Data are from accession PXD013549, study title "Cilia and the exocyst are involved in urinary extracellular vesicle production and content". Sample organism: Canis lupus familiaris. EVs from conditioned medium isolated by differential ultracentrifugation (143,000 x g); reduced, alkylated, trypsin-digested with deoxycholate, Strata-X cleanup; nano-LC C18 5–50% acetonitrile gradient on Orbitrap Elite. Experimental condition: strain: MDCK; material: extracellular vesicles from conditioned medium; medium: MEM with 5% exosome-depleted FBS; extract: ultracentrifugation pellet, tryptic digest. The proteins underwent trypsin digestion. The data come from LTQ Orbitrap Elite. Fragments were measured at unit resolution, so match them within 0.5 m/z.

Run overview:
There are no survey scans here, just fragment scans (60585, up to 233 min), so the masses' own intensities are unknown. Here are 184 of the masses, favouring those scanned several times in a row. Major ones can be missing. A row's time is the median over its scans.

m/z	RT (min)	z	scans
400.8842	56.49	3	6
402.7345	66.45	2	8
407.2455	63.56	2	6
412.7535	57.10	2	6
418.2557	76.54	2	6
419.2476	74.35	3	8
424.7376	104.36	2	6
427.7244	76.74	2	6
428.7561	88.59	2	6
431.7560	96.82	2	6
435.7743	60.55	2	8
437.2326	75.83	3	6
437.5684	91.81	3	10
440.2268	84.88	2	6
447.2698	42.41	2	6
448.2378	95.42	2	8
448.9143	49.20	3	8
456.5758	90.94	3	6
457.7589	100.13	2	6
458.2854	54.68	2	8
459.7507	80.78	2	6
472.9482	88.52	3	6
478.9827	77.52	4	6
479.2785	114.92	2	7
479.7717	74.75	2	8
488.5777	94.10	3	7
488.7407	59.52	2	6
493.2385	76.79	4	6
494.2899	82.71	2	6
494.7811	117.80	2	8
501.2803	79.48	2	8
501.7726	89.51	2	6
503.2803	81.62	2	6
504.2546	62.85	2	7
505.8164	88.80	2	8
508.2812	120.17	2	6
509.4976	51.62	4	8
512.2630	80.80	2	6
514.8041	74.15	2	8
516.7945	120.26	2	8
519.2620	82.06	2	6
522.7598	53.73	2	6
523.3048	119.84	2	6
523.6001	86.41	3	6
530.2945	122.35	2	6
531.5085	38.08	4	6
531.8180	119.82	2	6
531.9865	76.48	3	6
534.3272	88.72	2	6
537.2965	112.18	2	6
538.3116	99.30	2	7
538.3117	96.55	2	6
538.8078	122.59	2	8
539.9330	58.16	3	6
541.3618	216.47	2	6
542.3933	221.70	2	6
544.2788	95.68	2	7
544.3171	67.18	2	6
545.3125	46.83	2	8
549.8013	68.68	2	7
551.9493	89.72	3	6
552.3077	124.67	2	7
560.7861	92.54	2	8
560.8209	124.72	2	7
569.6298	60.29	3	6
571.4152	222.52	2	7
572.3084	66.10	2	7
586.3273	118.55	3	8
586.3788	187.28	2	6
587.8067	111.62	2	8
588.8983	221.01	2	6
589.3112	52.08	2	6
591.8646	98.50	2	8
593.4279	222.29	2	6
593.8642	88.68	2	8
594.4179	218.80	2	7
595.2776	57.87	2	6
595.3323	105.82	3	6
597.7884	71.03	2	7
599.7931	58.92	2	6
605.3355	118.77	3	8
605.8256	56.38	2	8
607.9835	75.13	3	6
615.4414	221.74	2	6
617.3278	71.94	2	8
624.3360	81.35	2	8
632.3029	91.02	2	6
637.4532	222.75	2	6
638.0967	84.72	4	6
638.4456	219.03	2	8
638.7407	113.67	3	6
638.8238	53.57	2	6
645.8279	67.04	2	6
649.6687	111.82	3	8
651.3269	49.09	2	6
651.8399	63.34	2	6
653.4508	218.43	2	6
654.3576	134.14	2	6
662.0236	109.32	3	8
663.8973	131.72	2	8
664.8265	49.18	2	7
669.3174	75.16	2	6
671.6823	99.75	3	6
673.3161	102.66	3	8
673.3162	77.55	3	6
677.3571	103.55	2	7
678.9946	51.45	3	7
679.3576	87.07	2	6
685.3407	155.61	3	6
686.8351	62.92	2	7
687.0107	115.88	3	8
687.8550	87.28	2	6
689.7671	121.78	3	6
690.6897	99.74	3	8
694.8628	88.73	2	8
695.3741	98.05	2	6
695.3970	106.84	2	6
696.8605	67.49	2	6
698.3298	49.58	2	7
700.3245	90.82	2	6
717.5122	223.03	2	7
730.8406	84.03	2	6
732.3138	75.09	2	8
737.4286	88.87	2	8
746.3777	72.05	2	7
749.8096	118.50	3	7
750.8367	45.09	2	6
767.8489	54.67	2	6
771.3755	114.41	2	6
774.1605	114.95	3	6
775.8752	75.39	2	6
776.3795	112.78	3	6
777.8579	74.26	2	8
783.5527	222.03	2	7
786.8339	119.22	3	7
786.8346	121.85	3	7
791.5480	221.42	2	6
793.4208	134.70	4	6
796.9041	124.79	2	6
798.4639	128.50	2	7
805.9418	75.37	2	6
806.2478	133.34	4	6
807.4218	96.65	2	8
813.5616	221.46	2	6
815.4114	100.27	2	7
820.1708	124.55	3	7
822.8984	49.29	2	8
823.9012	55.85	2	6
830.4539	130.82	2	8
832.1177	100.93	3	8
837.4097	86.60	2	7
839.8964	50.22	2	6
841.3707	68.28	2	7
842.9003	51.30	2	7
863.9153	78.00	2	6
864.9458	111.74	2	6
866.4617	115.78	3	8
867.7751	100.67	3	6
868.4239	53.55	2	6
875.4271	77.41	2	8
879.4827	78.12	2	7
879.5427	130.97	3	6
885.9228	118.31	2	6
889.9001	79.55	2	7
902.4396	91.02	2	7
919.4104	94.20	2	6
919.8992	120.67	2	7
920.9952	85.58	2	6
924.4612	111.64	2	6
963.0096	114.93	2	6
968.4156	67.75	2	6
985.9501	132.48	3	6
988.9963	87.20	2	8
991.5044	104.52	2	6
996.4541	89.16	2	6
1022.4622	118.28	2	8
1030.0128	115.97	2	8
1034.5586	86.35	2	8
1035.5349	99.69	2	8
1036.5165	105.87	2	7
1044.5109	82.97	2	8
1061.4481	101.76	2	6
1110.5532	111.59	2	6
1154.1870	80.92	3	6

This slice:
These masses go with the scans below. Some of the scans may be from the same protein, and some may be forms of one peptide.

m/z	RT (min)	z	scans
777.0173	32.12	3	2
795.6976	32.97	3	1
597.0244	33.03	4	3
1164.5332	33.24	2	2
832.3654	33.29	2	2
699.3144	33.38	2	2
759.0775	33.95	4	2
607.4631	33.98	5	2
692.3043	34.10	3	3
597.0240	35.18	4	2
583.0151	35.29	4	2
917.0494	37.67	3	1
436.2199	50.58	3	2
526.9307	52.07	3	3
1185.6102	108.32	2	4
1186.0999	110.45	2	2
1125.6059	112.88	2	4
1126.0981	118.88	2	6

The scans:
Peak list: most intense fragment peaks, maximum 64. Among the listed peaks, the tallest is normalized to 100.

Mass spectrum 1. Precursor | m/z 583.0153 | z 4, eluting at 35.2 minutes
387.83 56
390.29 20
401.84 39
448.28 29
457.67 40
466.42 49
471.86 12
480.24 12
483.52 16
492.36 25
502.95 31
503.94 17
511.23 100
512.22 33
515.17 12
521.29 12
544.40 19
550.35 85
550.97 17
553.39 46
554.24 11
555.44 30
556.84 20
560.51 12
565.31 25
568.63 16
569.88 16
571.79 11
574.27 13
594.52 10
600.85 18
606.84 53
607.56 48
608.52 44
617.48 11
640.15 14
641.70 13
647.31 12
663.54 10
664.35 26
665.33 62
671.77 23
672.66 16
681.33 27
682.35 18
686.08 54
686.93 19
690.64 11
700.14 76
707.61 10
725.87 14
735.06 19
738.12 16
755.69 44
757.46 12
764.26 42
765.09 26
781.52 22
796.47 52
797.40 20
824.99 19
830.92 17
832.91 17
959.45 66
Interpretation: RPGAEPGHEGSTGHYN[Deamidated]QYSQR (confidence 0.95)
From: Fibronectin (FN1, Q28275)
Interpreted peaks:
- 390.29: y3
- 553.39: y4
- 681.33: y5
- 796.47: y6
- 959.45: y7
- 700.14: y12(2+)
- 764.26: y13(2+)
- 832.91: y14(2+)
- 511.23: b5
- 665.33: b7
- 401.84: b8(2+)
- 466.42: b9(2+)
- 617.48: b13(2+)
- 686.08: b14(2+)
- 457.67: b14(3+)
- 824.99: b16(2+)
- 664.35: y5-NH3
- 647.31: b7-H2O or b18(3+)
- 512.22: b5 iso1
- 554.24: y4 iso1
- 797.40: y6 iso1

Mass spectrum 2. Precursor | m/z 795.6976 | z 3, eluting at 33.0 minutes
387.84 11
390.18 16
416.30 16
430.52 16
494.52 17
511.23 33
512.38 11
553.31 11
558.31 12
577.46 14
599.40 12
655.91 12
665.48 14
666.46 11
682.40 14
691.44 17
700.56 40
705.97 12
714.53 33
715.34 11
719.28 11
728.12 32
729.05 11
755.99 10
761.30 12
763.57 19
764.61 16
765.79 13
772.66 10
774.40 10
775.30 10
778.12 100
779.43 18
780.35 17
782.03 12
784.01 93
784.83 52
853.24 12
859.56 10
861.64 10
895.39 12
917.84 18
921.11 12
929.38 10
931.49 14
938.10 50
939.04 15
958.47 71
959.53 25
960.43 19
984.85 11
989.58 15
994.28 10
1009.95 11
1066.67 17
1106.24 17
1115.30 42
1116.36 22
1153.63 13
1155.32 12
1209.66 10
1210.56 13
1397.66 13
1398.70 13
Relative to scan 1, the neutral mass is about 56.04 Da heavier. Shared peaks include scan 1's b5, b7, y3 and y4. Shifted by that mass, divided by the ion's charge: that scan's b14(2+) to 714.53, b16(2+) to 853.24, y12(2+) to 728.12.
Interpretation: RPGAEPGHEGSTGH[Carbamidomethyl]YNQYSQR (confidence 0.50) or RPGAEPGH[Carbamidomethyl]EGSTGHYNQYSQR (confidence 0.20) or something unlisted (confidence 0.30)
Too few site-determining ions to place the modification firmly.
From: Fibronectin (FN1, Q28275), if the peptide is right
Interpreted peaks, taking the likeliest candidate:
- 390.18: y3
- 553.31: y4
- 958.47: y7
- 1209.66: y9
- 655.91: y10(2+)
- 1397.66: y11
- 728.12: y12(2+)
- 938.10: y16(2+)
- 1066.67: y19(2+)
- 1115.30: y20(2+)
- 511.23: b5
- 665.48: b7
- 931.49: b9
- 714.53: b14(2+)
- 853.24: b16(2+)
- 989.58: b18-H2O(2+)
- 774.40: a8
- 1106.24: b20(2+) or y20-H2O(2+)
- 512.38: b5 iso1
- 959.53: y7 iso1
- 1398.70: y11 iso1

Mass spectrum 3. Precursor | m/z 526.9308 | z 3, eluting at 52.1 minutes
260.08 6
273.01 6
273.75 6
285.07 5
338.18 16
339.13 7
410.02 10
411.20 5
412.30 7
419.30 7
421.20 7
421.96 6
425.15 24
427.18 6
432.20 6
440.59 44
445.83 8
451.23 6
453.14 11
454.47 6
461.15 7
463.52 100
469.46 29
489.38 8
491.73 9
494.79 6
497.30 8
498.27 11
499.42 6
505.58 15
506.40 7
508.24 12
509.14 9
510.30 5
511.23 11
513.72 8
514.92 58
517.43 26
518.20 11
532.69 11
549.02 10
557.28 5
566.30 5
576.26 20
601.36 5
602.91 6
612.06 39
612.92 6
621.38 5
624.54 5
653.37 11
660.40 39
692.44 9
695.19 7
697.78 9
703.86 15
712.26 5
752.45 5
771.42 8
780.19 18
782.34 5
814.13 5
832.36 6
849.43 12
Interpretation: GDSPASSKPVSIDYR (confidence 0.99)
From: Fibronectin (FN1, Q28275)
Interpreted peaks:
- 338.18: y2
- 453.14: y3
- 566.30: y4
- 653.37: y5
- 849.43: y7
- 425.15: y7(2+)
- 489.38: y8(2+)
- 532.69: y9(2+)
- 576.26: y10(2+)
- 612.06: y11(2+)
- 660.40: y12(2+)
- 440.59: y12(3+)
- 703.86: y13(2+)
- 508.24: y14(3+)
- 260.08: b3
- 514.92: b6
- 463.52: b10(2+)
- 621.38: b13(2+)

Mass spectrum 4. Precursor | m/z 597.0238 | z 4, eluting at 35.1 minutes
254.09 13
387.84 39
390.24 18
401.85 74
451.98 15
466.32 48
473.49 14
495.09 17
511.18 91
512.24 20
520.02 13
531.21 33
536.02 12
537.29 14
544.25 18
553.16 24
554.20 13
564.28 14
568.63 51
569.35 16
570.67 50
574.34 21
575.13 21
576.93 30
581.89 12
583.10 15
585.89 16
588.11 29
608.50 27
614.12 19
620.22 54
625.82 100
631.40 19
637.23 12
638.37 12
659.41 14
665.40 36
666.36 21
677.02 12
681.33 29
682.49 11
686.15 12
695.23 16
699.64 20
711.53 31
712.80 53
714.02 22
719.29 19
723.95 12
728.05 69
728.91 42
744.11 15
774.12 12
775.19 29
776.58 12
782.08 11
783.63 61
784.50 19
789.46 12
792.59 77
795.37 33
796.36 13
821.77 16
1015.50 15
Against scan 1, this peptide measures about 56.03 Da heavier. The peaks in common include scan 1's b5, b7, b8(2+), b9(2+), y3, y4 and y5. Shifted by that mass, divided by the ion's charge: scan 1's y12(2+) to 728.05, y13(2+) to 792.59.
Interpretation: RPGAEPGHEGSTGH[Carbamidomethyl]YNQYSQR (confidence 0.60) or something unlisted (confidence 0.40)
From: Fibronectin (FN1, Q28275), if the peptide is right
Interpreted peaks:
- 390.24: y3
- 553.16: y4
- 681.33: y5
- 795.37: y6
- 576.93: y8(2+)
- 699.64: y11(2+)
- 728.05: y12(2+)
- 792.59: y13(2+)
- 625.82: y16(3+)
- 711.53: y19(3+)
- 254.09: b2
- 511.18: b5
- 665.40: b7
- 401.85: b8(2+)
- 466.32: b9(2+)
- 495.09: b10(2+)
- 531.21: b15(3+)
- 608.50: b6 or b13-H2O(2+)
- 512.24: b5 iso1
- 682.49: y5 iso1
- 796.36: y6 iso1

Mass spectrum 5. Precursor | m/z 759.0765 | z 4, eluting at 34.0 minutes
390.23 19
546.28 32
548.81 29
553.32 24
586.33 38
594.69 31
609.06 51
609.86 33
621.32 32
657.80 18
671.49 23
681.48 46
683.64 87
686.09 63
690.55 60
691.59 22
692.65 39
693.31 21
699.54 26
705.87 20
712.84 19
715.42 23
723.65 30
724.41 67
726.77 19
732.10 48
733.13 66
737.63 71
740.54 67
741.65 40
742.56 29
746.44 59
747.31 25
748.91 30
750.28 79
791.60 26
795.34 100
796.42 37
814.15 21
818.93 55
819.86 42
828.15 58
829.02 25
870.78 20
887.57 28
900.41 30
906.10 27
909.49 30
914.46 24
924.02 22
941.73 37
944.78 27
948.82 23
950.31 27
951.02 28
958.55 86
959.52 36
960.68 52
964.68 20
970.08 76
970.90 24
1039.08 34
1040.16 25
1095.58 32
Compared with scan 1, this peptide measures about 704.24 Da heavier. Recurring here: that scan's y4 and y5. Shifted by that mass, divided by the ion's charge: scan 1's b9(2+) to 818.93 (b14(2+) here), b13(2+) to 970.08 (b18(2+) here).
Interpretation: C[Carbamidomethyl]DNC[Carbamidomethyl]RRPGAEPGHEGSTGHYNQYSQR (confidence 0.99)
From: Fibronectin (FN1, Q28275)
Interpreted peaks:
- 553.32: y4
- 681.48: y5
- 795.34: y6
- 958.55: y7
- 1095.58: y8
- 699.54: y12(2+)
- 909.49: y16(2+)
- 609.06: b10(2+)
- 686.09: b12(2+)
- 818.93: b14(2+)
- 594.69: b16(3+)
- 941.73: b17(2+)
- 970.08: b18(2+)
- 390.23: y3 or b3
- 796.42: y6 iso1

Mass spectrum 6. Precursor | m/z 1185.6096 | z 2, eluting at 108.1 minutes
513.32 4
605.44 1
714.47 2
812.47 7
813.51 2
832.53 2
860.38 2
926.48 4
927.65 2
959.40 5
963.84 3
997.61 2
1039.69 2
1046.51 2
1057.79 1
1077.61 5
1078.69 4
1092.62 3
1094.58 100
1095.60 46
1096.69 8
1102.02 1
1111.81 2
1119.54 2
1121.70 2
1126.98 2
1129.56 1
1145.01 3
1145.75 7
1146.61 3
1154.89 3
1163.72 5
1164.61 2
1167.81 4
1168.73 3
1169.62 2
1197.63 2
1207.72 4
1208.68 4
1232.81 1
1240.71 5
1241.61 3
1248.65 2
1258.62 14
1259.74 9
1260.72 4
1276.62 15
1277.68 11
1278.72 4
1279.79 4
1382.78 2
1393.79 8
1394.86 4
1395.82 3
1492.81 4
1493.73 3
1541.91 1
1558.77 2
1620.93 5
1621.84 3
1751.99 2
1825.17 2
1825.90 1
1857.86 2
Interpretation: TETITGFQVDAIPANGQNPIQR (confidence 0.99)
From: Fibronectin (FN1, Q28275)
Interpreted peaks:
- 513.32: y4
- 812.47: y7
- 926.48: y8
- 997.61: y9
- 1094.58: y10
- 1207.72: y11
- 1393.79: y13
- 1492.81: y14
- 1620.93: y15
- 1092.62: b10
- 1163.72: b11
- 1276.62: b12
- 1558.77: b15
- 1077.61: y10-NH3
- 959.40: b9-H2O
- 1258.62: b12-H2O
- 813.51: y7 iso1
- 927.65: y8 iso1
- 1095.60: y10 iso1
- 1164.61: b11 iso1
- 1208.68: y11 iso1
- 1259.74: b12-H2O iso1
- 1277.68: b12 iso1
- 1394.86: y13 iso1
- 1493.73: y14 iso1
- 1621.84: y15 iso1

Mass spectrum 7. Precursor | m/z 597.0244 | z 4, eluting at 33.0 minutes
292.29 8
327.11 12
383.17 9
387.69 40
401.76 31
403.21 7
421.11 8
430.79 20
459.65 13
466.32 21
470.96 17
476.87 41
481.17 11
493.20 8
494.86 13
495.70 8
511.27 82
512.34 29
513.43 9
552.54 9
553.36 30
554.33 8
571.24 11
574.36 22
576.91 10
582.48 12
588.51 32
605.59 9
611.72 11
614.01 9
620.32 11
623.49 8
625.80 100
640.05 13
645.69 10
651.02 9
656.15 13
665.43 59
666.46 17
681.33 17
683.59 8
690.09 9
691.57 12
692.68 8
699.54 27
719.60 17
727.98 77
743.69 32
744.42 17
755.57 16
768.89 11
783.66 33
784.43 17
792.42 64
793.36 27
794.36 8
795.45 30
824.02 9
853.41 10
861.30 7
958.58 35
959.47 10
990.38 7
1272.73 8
Against scan 1, this peptide measures about 56.04 Da heavier. The peaks in common include that scan's b5, b7, b8(2+), b9(2+), y4 and y5. Shifted by that mass, divided by the ion's charge: scan 1's y12(2+) to 727.98, y13(2+) to 792.42, y14(2+) to 861.30.
Interpretation: RPGAEPGHEGSTGH[Carbamidomethyl]YNQYSQR (confidence 0.70) or something unlisted (confidence 0.30)
From: Fibronectin (FN1, Q28275), if the peptide is right
Interpreted peaks:
- 553.36: y4
- 681.33: y5
- 795.45: y6
- 958.58: y7
- 576.91: y8(2+)
- 605.59: y9(2+)
- 656.15: y10(2+)
- 699.54: y11(2+)
- 727.98: y12(2+)
- 792.42: y13(2+)
- 861.30: y14(2+)
- 574.36: y14(3+)
- 625.80: y16(3+)
- 743.69: y20(3+)
- 511.27: b5
- 665.43: b7
- 401.76: b8(2+)
- 466.32: b9(2+)
- 494.86: b10(2+)
- 476.87: b14(3+)
- 493.20: b5-H2O
- 512.34: b5 iso1
- 554.33: y4 iso1
- 666.46: b7 iso1
- 959.47: y7 iso1

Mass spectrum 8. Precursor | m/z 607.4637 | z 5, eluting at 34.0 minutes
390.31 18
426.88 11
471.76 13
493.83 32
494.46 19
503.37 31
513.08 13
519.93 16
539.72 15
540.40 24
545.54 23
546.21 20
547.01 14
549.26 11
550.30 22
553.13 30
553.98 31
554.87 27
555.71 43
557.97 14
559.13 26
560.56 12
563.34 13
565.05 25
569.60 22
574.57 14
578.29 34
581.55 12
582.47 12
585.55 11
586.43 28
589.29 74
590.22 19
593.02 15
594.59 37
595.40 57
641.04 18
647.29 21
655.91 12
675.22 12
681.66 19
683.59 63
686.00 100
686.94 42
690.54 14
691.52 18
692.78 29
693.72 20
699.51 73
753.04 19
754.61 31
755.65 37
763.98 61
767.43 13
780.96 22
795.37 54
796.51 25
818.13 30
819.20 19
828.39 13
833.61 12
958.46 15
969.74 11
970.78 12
The same neutral mass as scan 5, at another charge and at about the same time. The peaks in common include that scan's b12(2+), b16(3+), y4, y6, y7 and y12(2+).
Interpretation: C[Carbamidomethyl]DNC[Carbamidomethyl]RRPGAEPGHEGSTGHYNQYSQR (confidence 0.99)
From: Fibronectin (FN1, Q28275)
Interpreted peaks:
- 390.31: y3
- 553.13: y4
- 795.37: y6
- 958.46: y7
- 699.51: y12(2+)
- 763.98: y13(2+)
- 686.00: b12(2+)
- 754.61: b13(2+)
- 503.37: b13(3+)
- 594.59: b16(3+)
- 796.51: y6 iso1

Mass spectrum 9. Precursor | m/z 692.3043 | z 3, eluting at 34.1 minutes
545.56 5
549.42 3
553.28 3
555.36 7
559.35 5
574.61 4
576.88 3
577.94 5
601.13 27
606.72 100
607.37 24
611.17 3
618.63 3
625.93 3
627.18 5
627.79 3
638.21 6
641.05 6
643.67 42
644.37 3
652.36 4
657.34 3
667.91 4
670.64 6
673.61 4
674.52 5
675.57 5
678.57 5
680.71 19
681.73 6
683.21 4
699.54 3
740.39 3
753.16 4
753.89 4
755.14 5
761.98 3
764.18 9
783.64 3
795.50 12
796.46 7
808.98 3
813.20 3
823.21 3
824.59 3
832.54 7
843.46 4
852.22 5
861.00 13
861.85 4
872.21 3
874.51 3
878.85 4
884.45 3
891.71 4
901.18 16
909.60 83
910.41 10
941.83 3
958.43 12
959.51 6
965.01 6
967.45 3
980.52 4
Against scan 5, this peptide measures about 958.39 Da lighter. Shared peaks include scan 5's y4, y6, y7 and y16(2+).
Interpretation: GAEPGHEGSTGHYNQYSQR (confidence 0.99)
From: Fibronectin (FN1, Q28275)
Interpreted peaks:
- 553.28: y4
- 795.50: y6
- 958.43: y7
- 764.18: y13(2+)
- 861.00: y15(2+)
- 909.60: y16(2+)
- 606.72: y16(3+)
- 549.42: b6
- 980.52: b11
- 796.46: y6 iso1
- 959.51: y7 iso1

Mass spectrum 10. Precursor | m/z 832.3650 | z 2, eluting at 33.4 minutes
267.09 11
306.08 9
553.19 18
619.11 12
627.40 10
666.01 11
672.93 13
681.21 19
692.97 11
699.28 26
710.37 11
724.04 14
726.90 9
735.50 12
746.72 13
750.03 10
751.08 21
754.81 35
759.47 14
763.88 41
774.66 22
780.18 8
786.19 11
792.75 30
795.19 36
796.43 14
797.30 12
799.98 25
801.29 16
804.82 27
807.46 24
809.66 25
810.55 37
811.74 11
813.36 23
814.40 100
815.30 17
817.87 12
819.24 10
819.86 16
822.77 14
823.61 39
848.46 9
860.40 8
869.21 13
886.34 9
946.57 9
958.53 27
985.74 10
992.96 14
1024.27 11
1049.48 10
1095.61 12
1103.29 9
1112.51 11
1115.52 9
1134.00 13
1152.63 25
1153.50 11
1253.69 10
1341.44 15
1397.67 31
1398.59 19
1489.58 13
Against scan 9, the neutral mass is about 411.18 Da lighter. Shared peaks include that scan's y4, y6, y7 and y13(2+).
Interpretation: HEGSTGHYNQYSQR (confidence 0.99)
From: Fibronectin (FN1, Q28275)
Interpreted peaks:
- 553.19: y4
- 681.21: y5
- 795.19: y6
- 958.53: y7
- 1095.61: y8
- 1152.63: y9
- 1253.69: y10
- 627.40: y10(2+)
- 1397.67: y12
- 699.28: y12(2+)
- 763.88: y13(2+)
- 267.09: b2
- 869.21: b8
- 1489.58: b13
- 754.81: y13-H2O(2+)
- 306.08: b3-H2O
- 823.61: precursor-H2O(2+)
- 1153.50: y9 iso1
- 1398.59: y12 iso1

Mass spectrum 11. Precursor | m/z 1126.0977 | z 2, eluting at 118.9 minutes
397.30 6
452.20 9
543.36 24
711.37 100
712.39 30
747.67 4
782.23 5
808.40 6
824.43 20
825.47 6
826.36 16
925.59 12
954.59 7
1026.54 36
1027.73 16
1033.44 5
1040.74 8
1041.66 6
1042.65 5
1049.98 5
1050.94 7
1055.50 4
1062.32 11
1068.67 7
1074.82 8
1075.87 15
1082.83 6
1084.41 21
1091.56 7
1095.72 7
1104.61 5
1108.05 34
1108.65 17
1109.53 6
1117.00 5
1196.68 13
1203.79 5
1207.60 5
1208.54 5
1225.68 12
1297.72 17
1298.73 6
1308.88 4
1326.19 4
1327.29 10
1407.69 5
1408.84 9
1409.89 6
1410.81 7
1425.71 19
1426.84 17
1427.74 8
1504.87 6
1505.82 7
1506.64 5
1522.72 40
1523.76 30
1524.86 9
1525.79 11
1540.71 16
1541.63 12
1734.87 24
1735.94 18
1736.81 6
Interpretation: N[Deamidated]GESQPLVQTAVTTIPAPADLK (confidence 0.95)
From: Fibronectin (FN1, Q28275)
Interpreted peaks:
- 543.36: y5
- 711.37: y7
- 824.43: y8
- 925.59: y9
- 1026.54: y10
- 1196.68: y12
- 1297.72: y13
- 1425.71: y14
- 1524.86: y15
- 1734.87: y17
- 1068.67: y21(2+)
- 826.36: b8
- 954.59: b9
- 1055.50: b10
- 1225.68: b12
- 1540.71: b15
- 1407.69: y14-H2O
- 1408.84: y14-NH3
- 808.40: b8-H2O
- 1207.60: b12-H2O
- 1208.54: b12-NH3
- 1522.72: b15-H2O
- 1117.00: precursor-H2O(2+)
- 712.39: y7 iso1
- 825.47: y8 iso1
- 1027.73: y10 iso1
- 1298.73: y13 iso1
- 1409.89: y14-NH3 iso1
- 1426.84: y14 iso1
- 1541.63: b15 iso1
- 1735.94: y17 iso1

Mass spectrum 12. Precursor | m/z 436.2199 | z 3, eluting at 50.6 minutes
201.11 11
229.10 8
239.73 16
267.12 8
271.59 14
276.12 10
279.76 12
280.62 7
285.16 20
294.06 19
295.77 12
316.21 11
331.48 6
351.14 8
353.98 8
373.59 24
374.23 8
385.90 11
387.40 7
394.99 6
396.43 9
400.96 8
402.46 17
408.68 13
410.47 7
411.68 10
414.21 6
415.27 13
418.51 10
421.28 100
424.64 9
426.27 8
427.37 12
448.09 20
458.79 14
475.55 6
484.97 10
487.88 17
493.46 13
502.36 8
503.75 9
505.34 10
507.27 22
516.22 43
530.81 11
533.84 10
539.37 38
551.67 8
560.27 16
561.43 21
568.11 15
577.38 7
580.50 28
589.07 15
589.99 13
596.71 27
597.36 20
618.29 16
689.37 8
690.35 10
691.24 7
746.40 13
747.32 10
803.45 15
Interpretation: FQNSNDPLPFK (confidence 0.98)
From: ATP binding cassette subfamily A member 15 (ABCA15, A0A8I3MNA6)
Interpreted peaks:
- 294.06: y2
- 516.22: y9(2+)
- 580.50: y10(2+)
- 353.98: b6(2+)
- 803.45: b7
- 402.46: b7(2+)
- 458.79: b8(2+)
- 374.23: y3-NH3
- 276.12: b2 or y2-H2O
- 507.27: b9(2+) or y9-H2O(2+)

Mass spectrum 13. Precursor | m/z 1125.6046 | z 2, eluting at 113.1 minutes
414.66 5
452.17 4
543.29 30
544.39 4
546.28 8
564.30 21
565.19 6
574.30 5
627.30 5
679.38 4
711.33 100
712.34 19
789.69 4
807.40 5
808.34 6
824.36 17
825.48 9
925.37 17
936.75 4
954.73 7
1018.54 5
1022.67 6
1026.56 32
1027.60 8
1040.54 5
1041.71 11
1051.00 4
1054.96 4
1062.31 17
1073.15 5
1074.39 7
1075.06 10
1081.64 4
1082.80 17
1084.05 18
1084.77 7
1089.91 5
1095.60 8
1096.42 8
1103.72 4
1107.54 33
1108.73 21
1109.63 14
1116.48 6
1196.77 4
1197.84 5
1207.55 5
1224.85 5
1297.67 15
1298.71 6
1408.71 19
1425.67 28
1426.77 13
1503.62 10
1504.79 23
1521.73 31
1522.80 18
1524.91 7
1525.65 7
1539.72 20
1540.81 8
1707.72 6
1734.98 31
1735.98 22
Relative to scan 11, this peptide measures about 0.99 Da lighter. The peaks in common include that scan's y7, y8, y10, y12, y13, y14, y15 and y17.
Interpretation: NGESQPLVQTAVTTIPAPADLK (confidence 0.99)
From: Fibronectin (FN1, Q28275)
Interpreted peaks:
- 543.29: y5
- 711.33: y7
- 824.36: y8
- 1026.56: y10
- 1196.77: y12
- 1297.67: y13
- 1425.67: y14
- 1524.91: y15
- 1734.98: y17
- 1539.72: b15
- 1707.72: b17
- 808.34: b8-NH3
- 1207.55: b12-NH3
- 1521.73: b15-H2O
- 925.37: a9 or y9
- 1107.54: b11-H2O or y11-H2O
- 1408.71: y14-NH3 or b14-H2O
- 544.39: y5 iso1
- 712.34: y7 iso1
- 1027.60: y10 iso1
- 1298.71: y13 iso1
- 1426.77: y14 iso1
- 1522.80: b15-H2O iso1
- 1540.81: b15 iso1
- 1735.98: y17 iso1

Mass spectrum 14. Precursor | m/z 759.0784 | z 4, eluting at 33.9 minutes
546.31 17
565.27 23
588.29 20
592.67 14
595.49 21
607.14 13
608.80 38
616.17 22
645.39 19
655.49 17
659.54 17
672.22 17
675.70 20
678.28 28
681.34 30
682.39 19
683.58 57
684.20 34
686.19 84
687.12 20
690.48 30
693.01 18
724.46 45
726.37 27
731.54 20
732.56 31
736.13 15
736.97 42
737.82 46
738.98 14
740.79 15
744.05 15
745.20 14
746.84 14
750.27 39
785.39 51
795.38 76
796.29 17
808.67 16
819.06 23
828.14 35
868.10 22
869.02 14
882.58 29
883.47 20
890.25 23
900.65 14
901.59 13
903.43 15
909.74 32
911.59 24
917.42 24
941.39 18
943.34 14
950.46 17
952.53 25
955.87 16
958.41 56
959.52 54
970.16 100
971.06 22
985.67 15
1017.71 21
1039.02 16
Same precursor as scan 5 and at about the same time. The peaks in common include that scan's b10(2+), b14(2+), b18(2+), y5, y6, y7 and y16(2+).
Interpretation: C[Carbamidomethyl]DNC[Carbamidomethyl]RRPGAEPGHEGSTGHYNQYSQR (confidence 0.90)
From: Fibronectin (FN1, Q28275)
Interpreted peaks:
- 681.34: y5
- 795.38: y6
- 958.41: y7
- 909.74: y16(2+)
- 608.80: b10(2+)
- 819.06: b14(2+)
- 970.16: b18(2+)
- 796.29: y6 iso1

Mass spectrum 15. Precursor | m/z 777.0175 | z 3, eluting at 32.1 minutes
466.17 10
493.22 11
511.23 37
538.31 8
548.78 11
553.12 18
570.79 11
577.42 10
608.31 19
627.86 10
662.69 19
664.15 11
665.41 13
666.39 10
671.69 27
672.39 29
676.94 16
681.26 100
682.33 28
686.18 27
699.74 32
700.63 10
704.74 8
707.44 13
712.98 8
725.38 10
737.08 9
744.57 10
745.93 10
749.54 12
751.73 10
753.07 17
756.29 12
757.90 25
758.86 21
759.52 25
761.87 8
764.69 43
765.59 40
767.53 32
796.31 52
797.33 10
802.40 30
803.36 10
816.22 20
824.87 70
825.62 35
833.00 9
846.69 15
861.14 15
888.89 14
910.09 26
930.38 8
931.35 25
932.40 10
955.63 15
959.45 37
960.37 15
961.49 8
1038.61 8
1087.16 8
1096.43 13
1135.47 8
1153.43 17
Same neutral mass as scan 1, in a different charge state, but 3 min earlier. Recurring here: that scan's b16(2+), y4, y5, y6, y7, y12(2+), y13(2+) and y14(2+).
Interpretation: RPGAEPGHEGSTGHYN[Deamidated]QYSQR (confidence 0.98)
From: Fibronectin (FN1, Q28275)
Interpreted peaks:
- 553.12: y4
- 681.26: y5
- 796.31: y6
- 959.45: y7
- 1096.43: y8
- 1153.43: y9
- 627.86: y10(2+)
- 699.74: y12(2+)
- 764.69: y13(2+)
- 833.00: y14(2+)
- 910.09: y16(2+)
- 1038.61: y19(2+)
- 1087.16: y20(2+)
- 511.23: b5
- 608.31: b6
- 802.40: b8
- 931.35: b9
- 466.17: b9(2+)
- 538.31: b11(2+)
- 767.53: b15(2+)
- 824.87: b16(2+)
- 888.89: b17(2+)
- 1135.47: y9-H2O
- 493.22: b5-H2O
- 682.33: y5 iso1
- 797.33: y6 iso1
- 803.36: b8 iso1
- 932.40: b9 iso1
- 960.37: y7 iso1

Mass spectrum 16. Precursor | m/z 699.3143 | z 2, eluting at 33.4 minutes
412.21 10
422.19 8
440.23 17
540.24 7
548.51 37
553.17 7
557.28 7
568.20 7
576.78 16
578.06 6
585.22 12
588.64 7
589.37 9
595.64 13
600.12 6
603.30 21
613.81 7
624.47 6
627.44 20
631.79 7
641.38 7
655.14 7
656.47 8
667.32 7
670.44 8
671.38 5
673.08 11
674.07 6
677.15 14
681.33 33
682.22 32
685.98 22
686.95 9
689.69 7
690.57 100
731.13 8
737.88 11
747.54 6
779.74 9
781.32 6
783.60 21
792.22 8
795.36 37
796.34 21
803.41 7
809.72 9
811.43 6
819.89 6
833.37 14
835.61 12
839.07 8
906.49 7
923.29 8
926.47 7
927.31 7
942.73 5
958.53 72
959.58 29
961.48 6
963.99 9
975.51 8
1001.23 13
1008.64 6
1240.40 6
Relative to scan 10, the neutral mass is about 266.10 Da lighter. Shared peaks include that scan's y4, y5, y6, y7 and y10(2+). Moved by the same mass: that scan's b8 to 603.30 (b6 here).
Interpretation: GSTGHYNQYSQR (confidence 0.99)
From: Fibronectin (FN1, Q28275)
Interpreted peaks:
- 553.17: y4
- 681.33: y5
- 795.36: y6
- 958.53: y7
- 576.78: y9(2+)
- 627.44: y10(2+)
- 440.23: b5
- 603.30: b6
- 422.19: b5-H2O
- 585.22: b6-H2O
- 412.21: a5
- 548.51: y8(2+) or b10(2+)
- 690.57: precursor-H2O(2+)
- 796.34: y6 iso1
- 959.58: y7 iso1

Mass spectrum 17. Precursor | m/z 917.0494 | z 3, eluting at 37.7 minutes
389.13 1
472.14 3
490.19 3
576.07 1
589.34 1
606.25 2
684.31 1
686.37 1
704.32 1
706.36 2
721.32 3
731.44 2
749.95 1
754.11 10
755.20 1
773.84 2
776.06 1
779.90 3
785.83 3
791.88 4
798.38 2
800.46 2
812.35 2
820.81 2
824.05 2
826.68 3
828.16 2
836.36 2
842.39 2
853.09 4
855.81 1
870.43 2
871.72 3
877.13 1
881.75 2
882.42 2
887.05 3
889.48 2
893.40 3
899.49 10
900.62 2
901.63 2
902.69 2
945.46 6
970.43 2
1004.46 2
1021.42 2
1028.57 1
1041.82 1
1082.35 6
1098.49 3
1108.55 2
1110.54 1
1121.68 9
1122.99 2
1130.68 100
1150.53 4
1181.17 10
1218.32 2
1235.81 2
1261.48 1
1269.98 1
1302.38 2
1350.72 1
Interpretation: SGDETPGSEAPGDKAAEEQGDDQDSEK (confidence 0.99)
From: Heterogeneous nuclear ribonucleoprotein U-like protein 2 (HNRNPUL2, A0A8C0T321)
Interpreted peaks:
- 606.25: y5
- 721.32: y6
- 893.40: y8
- 1021.42: y9
- 1150.53: y10
- 945.46: y18(2+)
- 1130.68: y22(2+)
- 754.11: y22(3+)
- 1181.17: y23(2+)
- 490.19: b5
- 1121.68: y22-H2O(2+)
- 472.14: b5-H2O

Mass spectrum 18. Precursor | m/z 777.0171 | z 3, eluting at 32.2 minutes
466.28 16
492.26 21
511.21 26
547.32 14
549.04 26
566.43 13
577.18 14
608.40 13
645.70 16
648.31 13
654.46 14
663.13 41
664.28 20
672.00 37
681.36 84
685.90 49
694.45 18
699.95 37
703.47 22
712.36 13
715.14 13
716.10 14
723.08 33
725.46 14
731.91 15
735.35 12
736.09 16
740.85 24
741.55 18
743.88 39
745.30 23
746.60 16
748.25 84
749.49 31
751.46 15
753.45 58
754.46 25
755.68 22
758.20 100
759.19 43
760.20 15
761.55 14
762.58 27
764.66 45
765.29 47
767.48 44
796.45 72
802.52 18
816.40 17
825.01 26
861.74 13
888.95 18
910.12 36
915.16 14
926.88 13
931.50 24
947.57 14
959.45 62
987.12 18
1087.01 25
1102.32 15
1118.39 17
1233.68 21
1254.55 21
Same precursor as scan 15 and at about the same time. Recurring here: scan 15's b17(2+), y5, y6, y7, y12(2+), y13(2+), y16(2+) and y20(2+).
Interpretation: RPGAEPGHEGSTGHYN[Deamidated]QYSQR (confidence 0.98)
From: Fibronectin (FN1, Q28275)
Interpreted peaks:
- 681.36: y5
- 796.45: y6
- 959.45: y7
- 1254.55: y10
- 699.95: y12(2+)
- 764.66: y13(2+)
- 910.12: y16(2+)
- 1087.01: y20(2+)
- 511.21: b5
- 802.52: b8
- 931.50: b9
- 466.28: b9(2+)
- 1233.68: b13
- 685.90: b14(2+)
- 767.48: b15(2+)
- 825.01: b16(2+)
- 888.95: b17(2+)
- 648.31: b7-NH3
- 608.40: b6 or b13-H2O(2+)

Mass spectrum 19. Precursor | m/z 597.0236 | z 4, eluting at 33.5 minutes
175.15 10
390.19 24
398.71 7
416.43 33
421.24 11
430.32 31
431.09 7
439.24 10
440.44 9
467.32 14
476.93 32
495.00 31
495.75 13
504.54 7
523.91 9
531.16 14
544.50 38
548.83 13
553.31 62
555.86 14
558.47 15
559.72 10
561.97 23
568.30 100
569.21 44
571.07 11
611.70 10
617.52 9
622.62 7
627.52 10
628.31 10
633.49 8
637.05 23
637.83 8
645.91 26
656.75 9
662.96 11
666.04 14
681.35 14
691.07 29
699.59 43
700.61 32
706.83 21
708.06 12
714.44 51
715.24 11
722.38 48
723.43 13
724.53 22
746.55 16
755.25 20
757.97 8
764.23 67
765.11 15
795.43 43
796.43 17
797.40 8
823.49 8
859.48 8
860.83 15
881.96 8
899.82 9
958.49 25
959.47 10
Relative to scan 1, this peptide measures about 56.03 Da heavier. The peaks in common include that scan's y3, y4, y5 and y13(2+). Moved by the same mass, divided by the ion's charge: that scan's b8(2+) to 430.32, b13(2+) to 645.91, b14(2+) to 714.44, y14(2+) to 860.83 (y15(2+) here).
Interpretation: [Carbamidomethyl]-RPGAEPGHEGSTGHYNQYSQR (confidence 0.80) or something unlisted (confidence 0.20)
From: Fibronectin (FN1, Q28275), if the peptide is right
Interpreted peaks:
- 175.15: y1
- 390.19: y3
- 553.31: y4
- 681.35: y5
- 795.43: y6
- 958.49: y7
- 627.52: y10(2+)
- 699.59: y12(2+)
- 764.23: y13(2+)
- 860.83: y15(2+)
- 439.24: b4
- 568.30: b5
- 722.38: b7
- 859.48: b8
- 430.32: b8(2+)
- 495.00: b9(2+)
- 617.52: b12(2+)
- 645.91: b13(2+)
- 714.44: b14(2+)
- 476.93: b14(3+)
- 421.24: b4-H2O
- 569.21: b5 iso1
- 723.43: b7 iso1
- 796.43: y6 iso1
- 959.47: y7 iso1

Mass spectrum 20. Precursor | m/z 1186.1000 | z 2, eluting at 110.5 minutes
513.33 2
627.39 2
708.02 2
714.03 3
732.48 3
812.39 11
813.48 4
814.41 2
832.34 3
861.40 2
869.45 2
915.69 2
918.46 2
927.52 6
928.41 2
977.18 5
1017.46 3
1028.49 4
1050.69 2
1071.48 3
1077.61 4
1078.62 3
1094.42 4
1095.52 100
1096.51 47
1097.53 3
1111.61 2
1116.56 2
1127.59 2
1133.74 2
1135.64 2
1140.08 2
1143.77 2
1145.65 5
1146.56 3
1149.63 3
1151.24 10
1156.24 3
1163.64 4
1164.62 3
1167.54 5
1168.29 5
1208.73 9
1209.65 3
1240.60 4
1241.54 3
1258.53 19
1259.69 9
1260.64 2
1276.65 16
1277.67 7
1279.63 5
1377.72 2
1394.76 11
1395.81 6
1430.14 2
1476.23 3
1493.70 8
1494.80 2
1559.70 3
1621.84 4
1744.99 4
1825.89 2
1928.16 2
Compared with scan 6, this peptide measures about 0.98 Da heavier. Recurring here: that scan's b11, b12, y4 and y7.
Interpretation: TETITGFQVDAIPAN[Deamidated]GQNPIQR (confidence 0.98)
From: Fibronectin (FN1, Q28275)
Interpreted peaks:
- 513.33: y4
- 627.39: y5
- 812.39: y7
- 927.52: y8
- 1095.52: y10
- 1208.73: y11
- 1279.63: y12
- 1394.76: y13
- 1493.70: y14
- 1621.84: y15
- 1825.89: y17
- 1163.64: b11
- 1276.65: b12
- 1559.70: b15
- 1744.99: b17
- 1077.61: y10-H2O
- 1377.72: y13-NH3
- 732.48: b7-H2O
- 861.40: b8-NH3
- 1145.65: b11-H2O
- 1258.53: b12-H2O
- 813.48: y7 iso1
- 928.41: y8 iso1
- 1096.51: y10 iso1
- 1164.62: b11 iso1
- 1209.65: y11 iso1
- 1277.67: b12 iso1
- 1395.81: y13 iso1
- 1494.80: y14 iso1

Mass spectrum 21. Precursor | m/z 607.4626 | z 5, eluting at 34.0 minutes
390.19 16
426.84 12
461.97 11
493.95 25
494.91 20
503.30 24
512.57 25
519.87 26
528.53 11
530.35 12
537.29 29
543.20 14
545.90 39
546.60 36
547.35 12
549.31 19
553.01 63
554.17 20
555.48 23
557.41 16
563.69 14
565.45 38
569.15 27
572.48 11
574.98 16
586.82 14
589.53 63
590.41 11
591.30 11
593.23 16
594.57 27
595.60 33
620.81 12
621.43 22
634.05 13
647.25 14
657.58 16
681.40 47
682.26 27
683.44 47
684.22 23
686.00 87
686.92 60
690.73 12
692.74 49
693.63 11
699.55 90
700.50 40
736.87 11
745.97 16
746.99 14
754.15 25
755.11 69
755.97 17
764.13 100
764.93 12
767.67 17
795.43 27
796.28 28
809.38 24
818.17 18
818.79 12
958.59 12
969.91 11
Same neutral mass as scan 5, at another charge and at about the same time. The peaks in common include scan 5's b12(2+), b14(2+), b18(2+), y5, y6 and y12(2+).
Interpretation: C[Carbamidomethyl]DNC[Carbamidomethyl]RRPGAEPGHEGSTGHYNQYSQR (confidence 0.90)
From: Fibronectin (FN1, Q28275)
Interpreted peaks:
- 681.40: y5
- 795.43: y6
- 699.55: y12(2+)
- 764.13: y13(2+)
- 686.00: b12(2+)
- 818.79: b14(2+)
- 546.60: b14(3+)
- 565.45: b15(3+)
- 969.91: b18(2+)
- 390.19: y3 or b3
- 692.74: y19(3+) or b19(3+)
- 958.59: y7 or y25(3+)
- 682.26: y5 iso1

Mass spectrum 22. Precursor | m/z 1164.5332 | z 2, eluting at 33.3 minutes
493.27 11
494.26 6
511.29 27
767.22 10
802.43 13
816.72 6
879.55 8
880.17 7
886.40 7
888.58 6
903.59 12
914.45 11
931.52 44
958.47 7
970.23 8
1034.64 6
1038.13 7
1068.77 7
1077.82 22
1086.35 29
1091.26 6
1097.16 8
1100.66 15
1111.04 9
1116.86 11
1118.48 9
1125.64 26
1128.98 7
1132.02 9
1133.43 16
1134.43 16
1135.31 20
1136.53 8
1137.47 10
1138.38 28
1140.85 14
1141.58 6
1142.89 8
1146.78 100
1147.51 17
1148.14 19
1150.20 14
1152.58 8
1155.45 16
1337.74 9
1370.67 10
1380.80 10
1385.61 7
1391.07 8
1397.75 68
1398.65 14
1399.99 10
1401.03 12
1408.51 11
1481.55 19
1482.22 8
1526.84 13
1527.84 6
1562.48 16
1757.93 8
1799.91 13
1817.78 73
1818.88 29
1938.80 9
Compared with scan 18, this peptide measures about 0.98 Da lighter. Recurring here: scan 18's b5, b8, b9 and b17(2+).
Interpretation: RPGAEPGHEGSTGHYNQYSQR (confidence 0.99)
From: Fibronectin (FN1, Q28275)
Interpreted peaks:
- 958.47: y7
- 1152.58: y9
- 1397.75: y12
- 1526.84: y13
- 1817.78: y16
- 1038.13: y19(2+)
- 511.29: b5
- 802.43: b8
- 931.52: b9
- 1370.67: b14
- 888.58: b17(2+)
- 1938.80: b18
- 1799.91: y16-H2O
- 493.27: b5-H2O
- 914.45: b9-NH3
- 1757.93: b17-H2O
- 903.59: a9
- 1155.45: precursor-H2O(2+)
- 1398.65: y12 iso1
- 1527.84: y13 iso1
- 1818.88: y16 iso1

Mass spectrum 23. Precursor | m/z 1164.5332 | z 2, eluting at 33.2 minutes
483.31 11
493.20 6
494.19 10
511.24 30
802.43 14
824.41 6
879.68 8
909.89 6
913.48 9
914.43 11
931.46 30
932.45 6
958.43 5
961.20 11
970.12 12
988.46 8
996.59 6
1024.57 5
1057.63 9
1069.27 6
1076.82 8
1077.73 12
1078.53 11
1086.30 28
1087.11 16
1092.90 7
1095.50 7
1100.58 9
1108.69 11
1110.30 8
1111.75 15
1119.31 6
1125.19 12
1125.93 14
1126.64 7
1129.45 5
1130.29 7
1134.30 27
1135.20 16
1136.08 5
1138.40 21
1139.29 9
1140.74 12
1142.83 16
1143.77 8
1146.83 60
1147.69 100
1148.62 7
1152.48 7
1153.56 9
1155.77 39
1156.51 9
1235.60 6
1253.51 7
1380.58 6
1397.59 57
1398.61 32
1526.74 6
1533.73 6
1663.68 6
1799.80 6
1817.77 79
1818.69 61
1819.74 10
The same precursor as scan 22 and at about the same time. The peaks in common include that scan's b5, b8, b9, y7, y9, y12, y13 and y16.
Interpretation: RPGAEPGHEGSTGHYNQYSQR (confidence 0.99)
From: Fibronectin (FN1, Q28275)
Interpreted peaks:
- 958.43: y7
- 1095.50: y8
- 1152.48: y9
- 1253.51: y10
- 1397.59: y12
- 1526.74: y13
- 1663.68: y14
- 1817.77: y16
- 909.89: y16(2+)
- 511.24: b5
- 802.43: b8
- 931.46: b9
- 988.46: b10
- 1533.73: b15
- 970.12: b18(2+)
- 1235.60: y10-H2O
- 1380.58: y12-NH3
- 1799.80: y16-H2O
- 493.20: b5-H2O
- 494.19: b5-NH3
- 913.48: b9-H2O
- 914.43: b9-NH3
- 483.31: a5
- 1077.73: b20(2+) or y20-H2O(2+)
- 1155.77: precursor-H2O(2+)
- 1156.51: precursor-NH3(2+)
- 932.45: b9 iso1
- 1398.61: y12 iso1
- 1818.69: y16 iso1

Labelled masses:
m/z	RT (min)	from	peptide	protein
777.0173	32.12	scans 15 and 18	RPGAEPGHEGSTGHYN[Deamidated]QYSQR	FN1
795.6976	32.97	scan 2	RPGAEPGHEGSTGH[Carbamidomethyl]YNQYSQR (uncertain)	FN1, if the peptide is right
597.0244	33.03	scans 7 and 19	[Carbamidomethyl]-RPGAEPGHEGSTGHYNQYSQR (uncertain)	FN1, if the peptide is right
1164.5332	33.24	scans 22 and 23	RPGAEPGHEGSTGHYNQYSQR	FN1
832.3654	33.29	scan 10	HEGSTGHYNQYSQR	FN1
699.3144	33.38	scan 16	GSTGHYNQYSQR	FN1
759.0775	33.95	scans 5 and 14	C[Carbamidomethyl]DNC[Carbamidomethyl]RRPGAEPGHEGSTGHYNQYSQR	FN1
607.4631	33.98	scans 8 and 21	C[Carbamidomethyl]DNC[Carbamidomethyl]RRPGAEPGHEGSTGHYNQYSQR	FN1
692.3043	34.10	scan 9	GAEPGHEGSTGHYNQYSQR	FN1
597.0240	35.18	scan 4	RPGAEPGHEGSTGH[Carbamidomethyl]YNQYSQR (uncertain)	FN1, if the peptide is right
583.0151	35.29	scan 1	RPGAEPGHEGSTGHYN[Deamidated]QYSQR	FN1
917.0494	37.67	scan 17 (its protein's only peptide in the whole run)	SGDETPGSEAPGDKAAEEQGDDQDSEK	HNRNPUL2 (rests on one peptide)
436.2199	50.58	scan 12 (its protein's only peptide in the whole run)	FQNSNDPLPFK	ABCA15 (rests on one peptide)
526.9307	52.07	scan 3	GDSPASSKPVSIDYR	FN1
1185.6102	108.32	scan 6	TETITGFQVDAIPANGQNPIQR	FN1
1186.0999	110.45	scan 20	TETITGFQVDAIPAN[Deamidated]GQNPIQR	FN1
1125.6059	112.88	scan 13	NGESQPLVQTAVTTIPAPADLK	FN1
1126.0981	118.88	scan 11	N[Deamidated]GESQPLVQTAVTTIPAPADLK	FN1

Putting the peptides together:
- Scans 1, 3, 5, 6, 8, 9, 10, 11, 13, 14, 15, 16, 18, 20, 21, 22 and 23: 8 peptides of Fibronectin (FN1, Q28275). These scans cover residues 1566-1580, 1657-1678, 1787-1808 and 2153-2178 of its 2208 residues. Scans 2, 4, 7 and 19 may belong here too.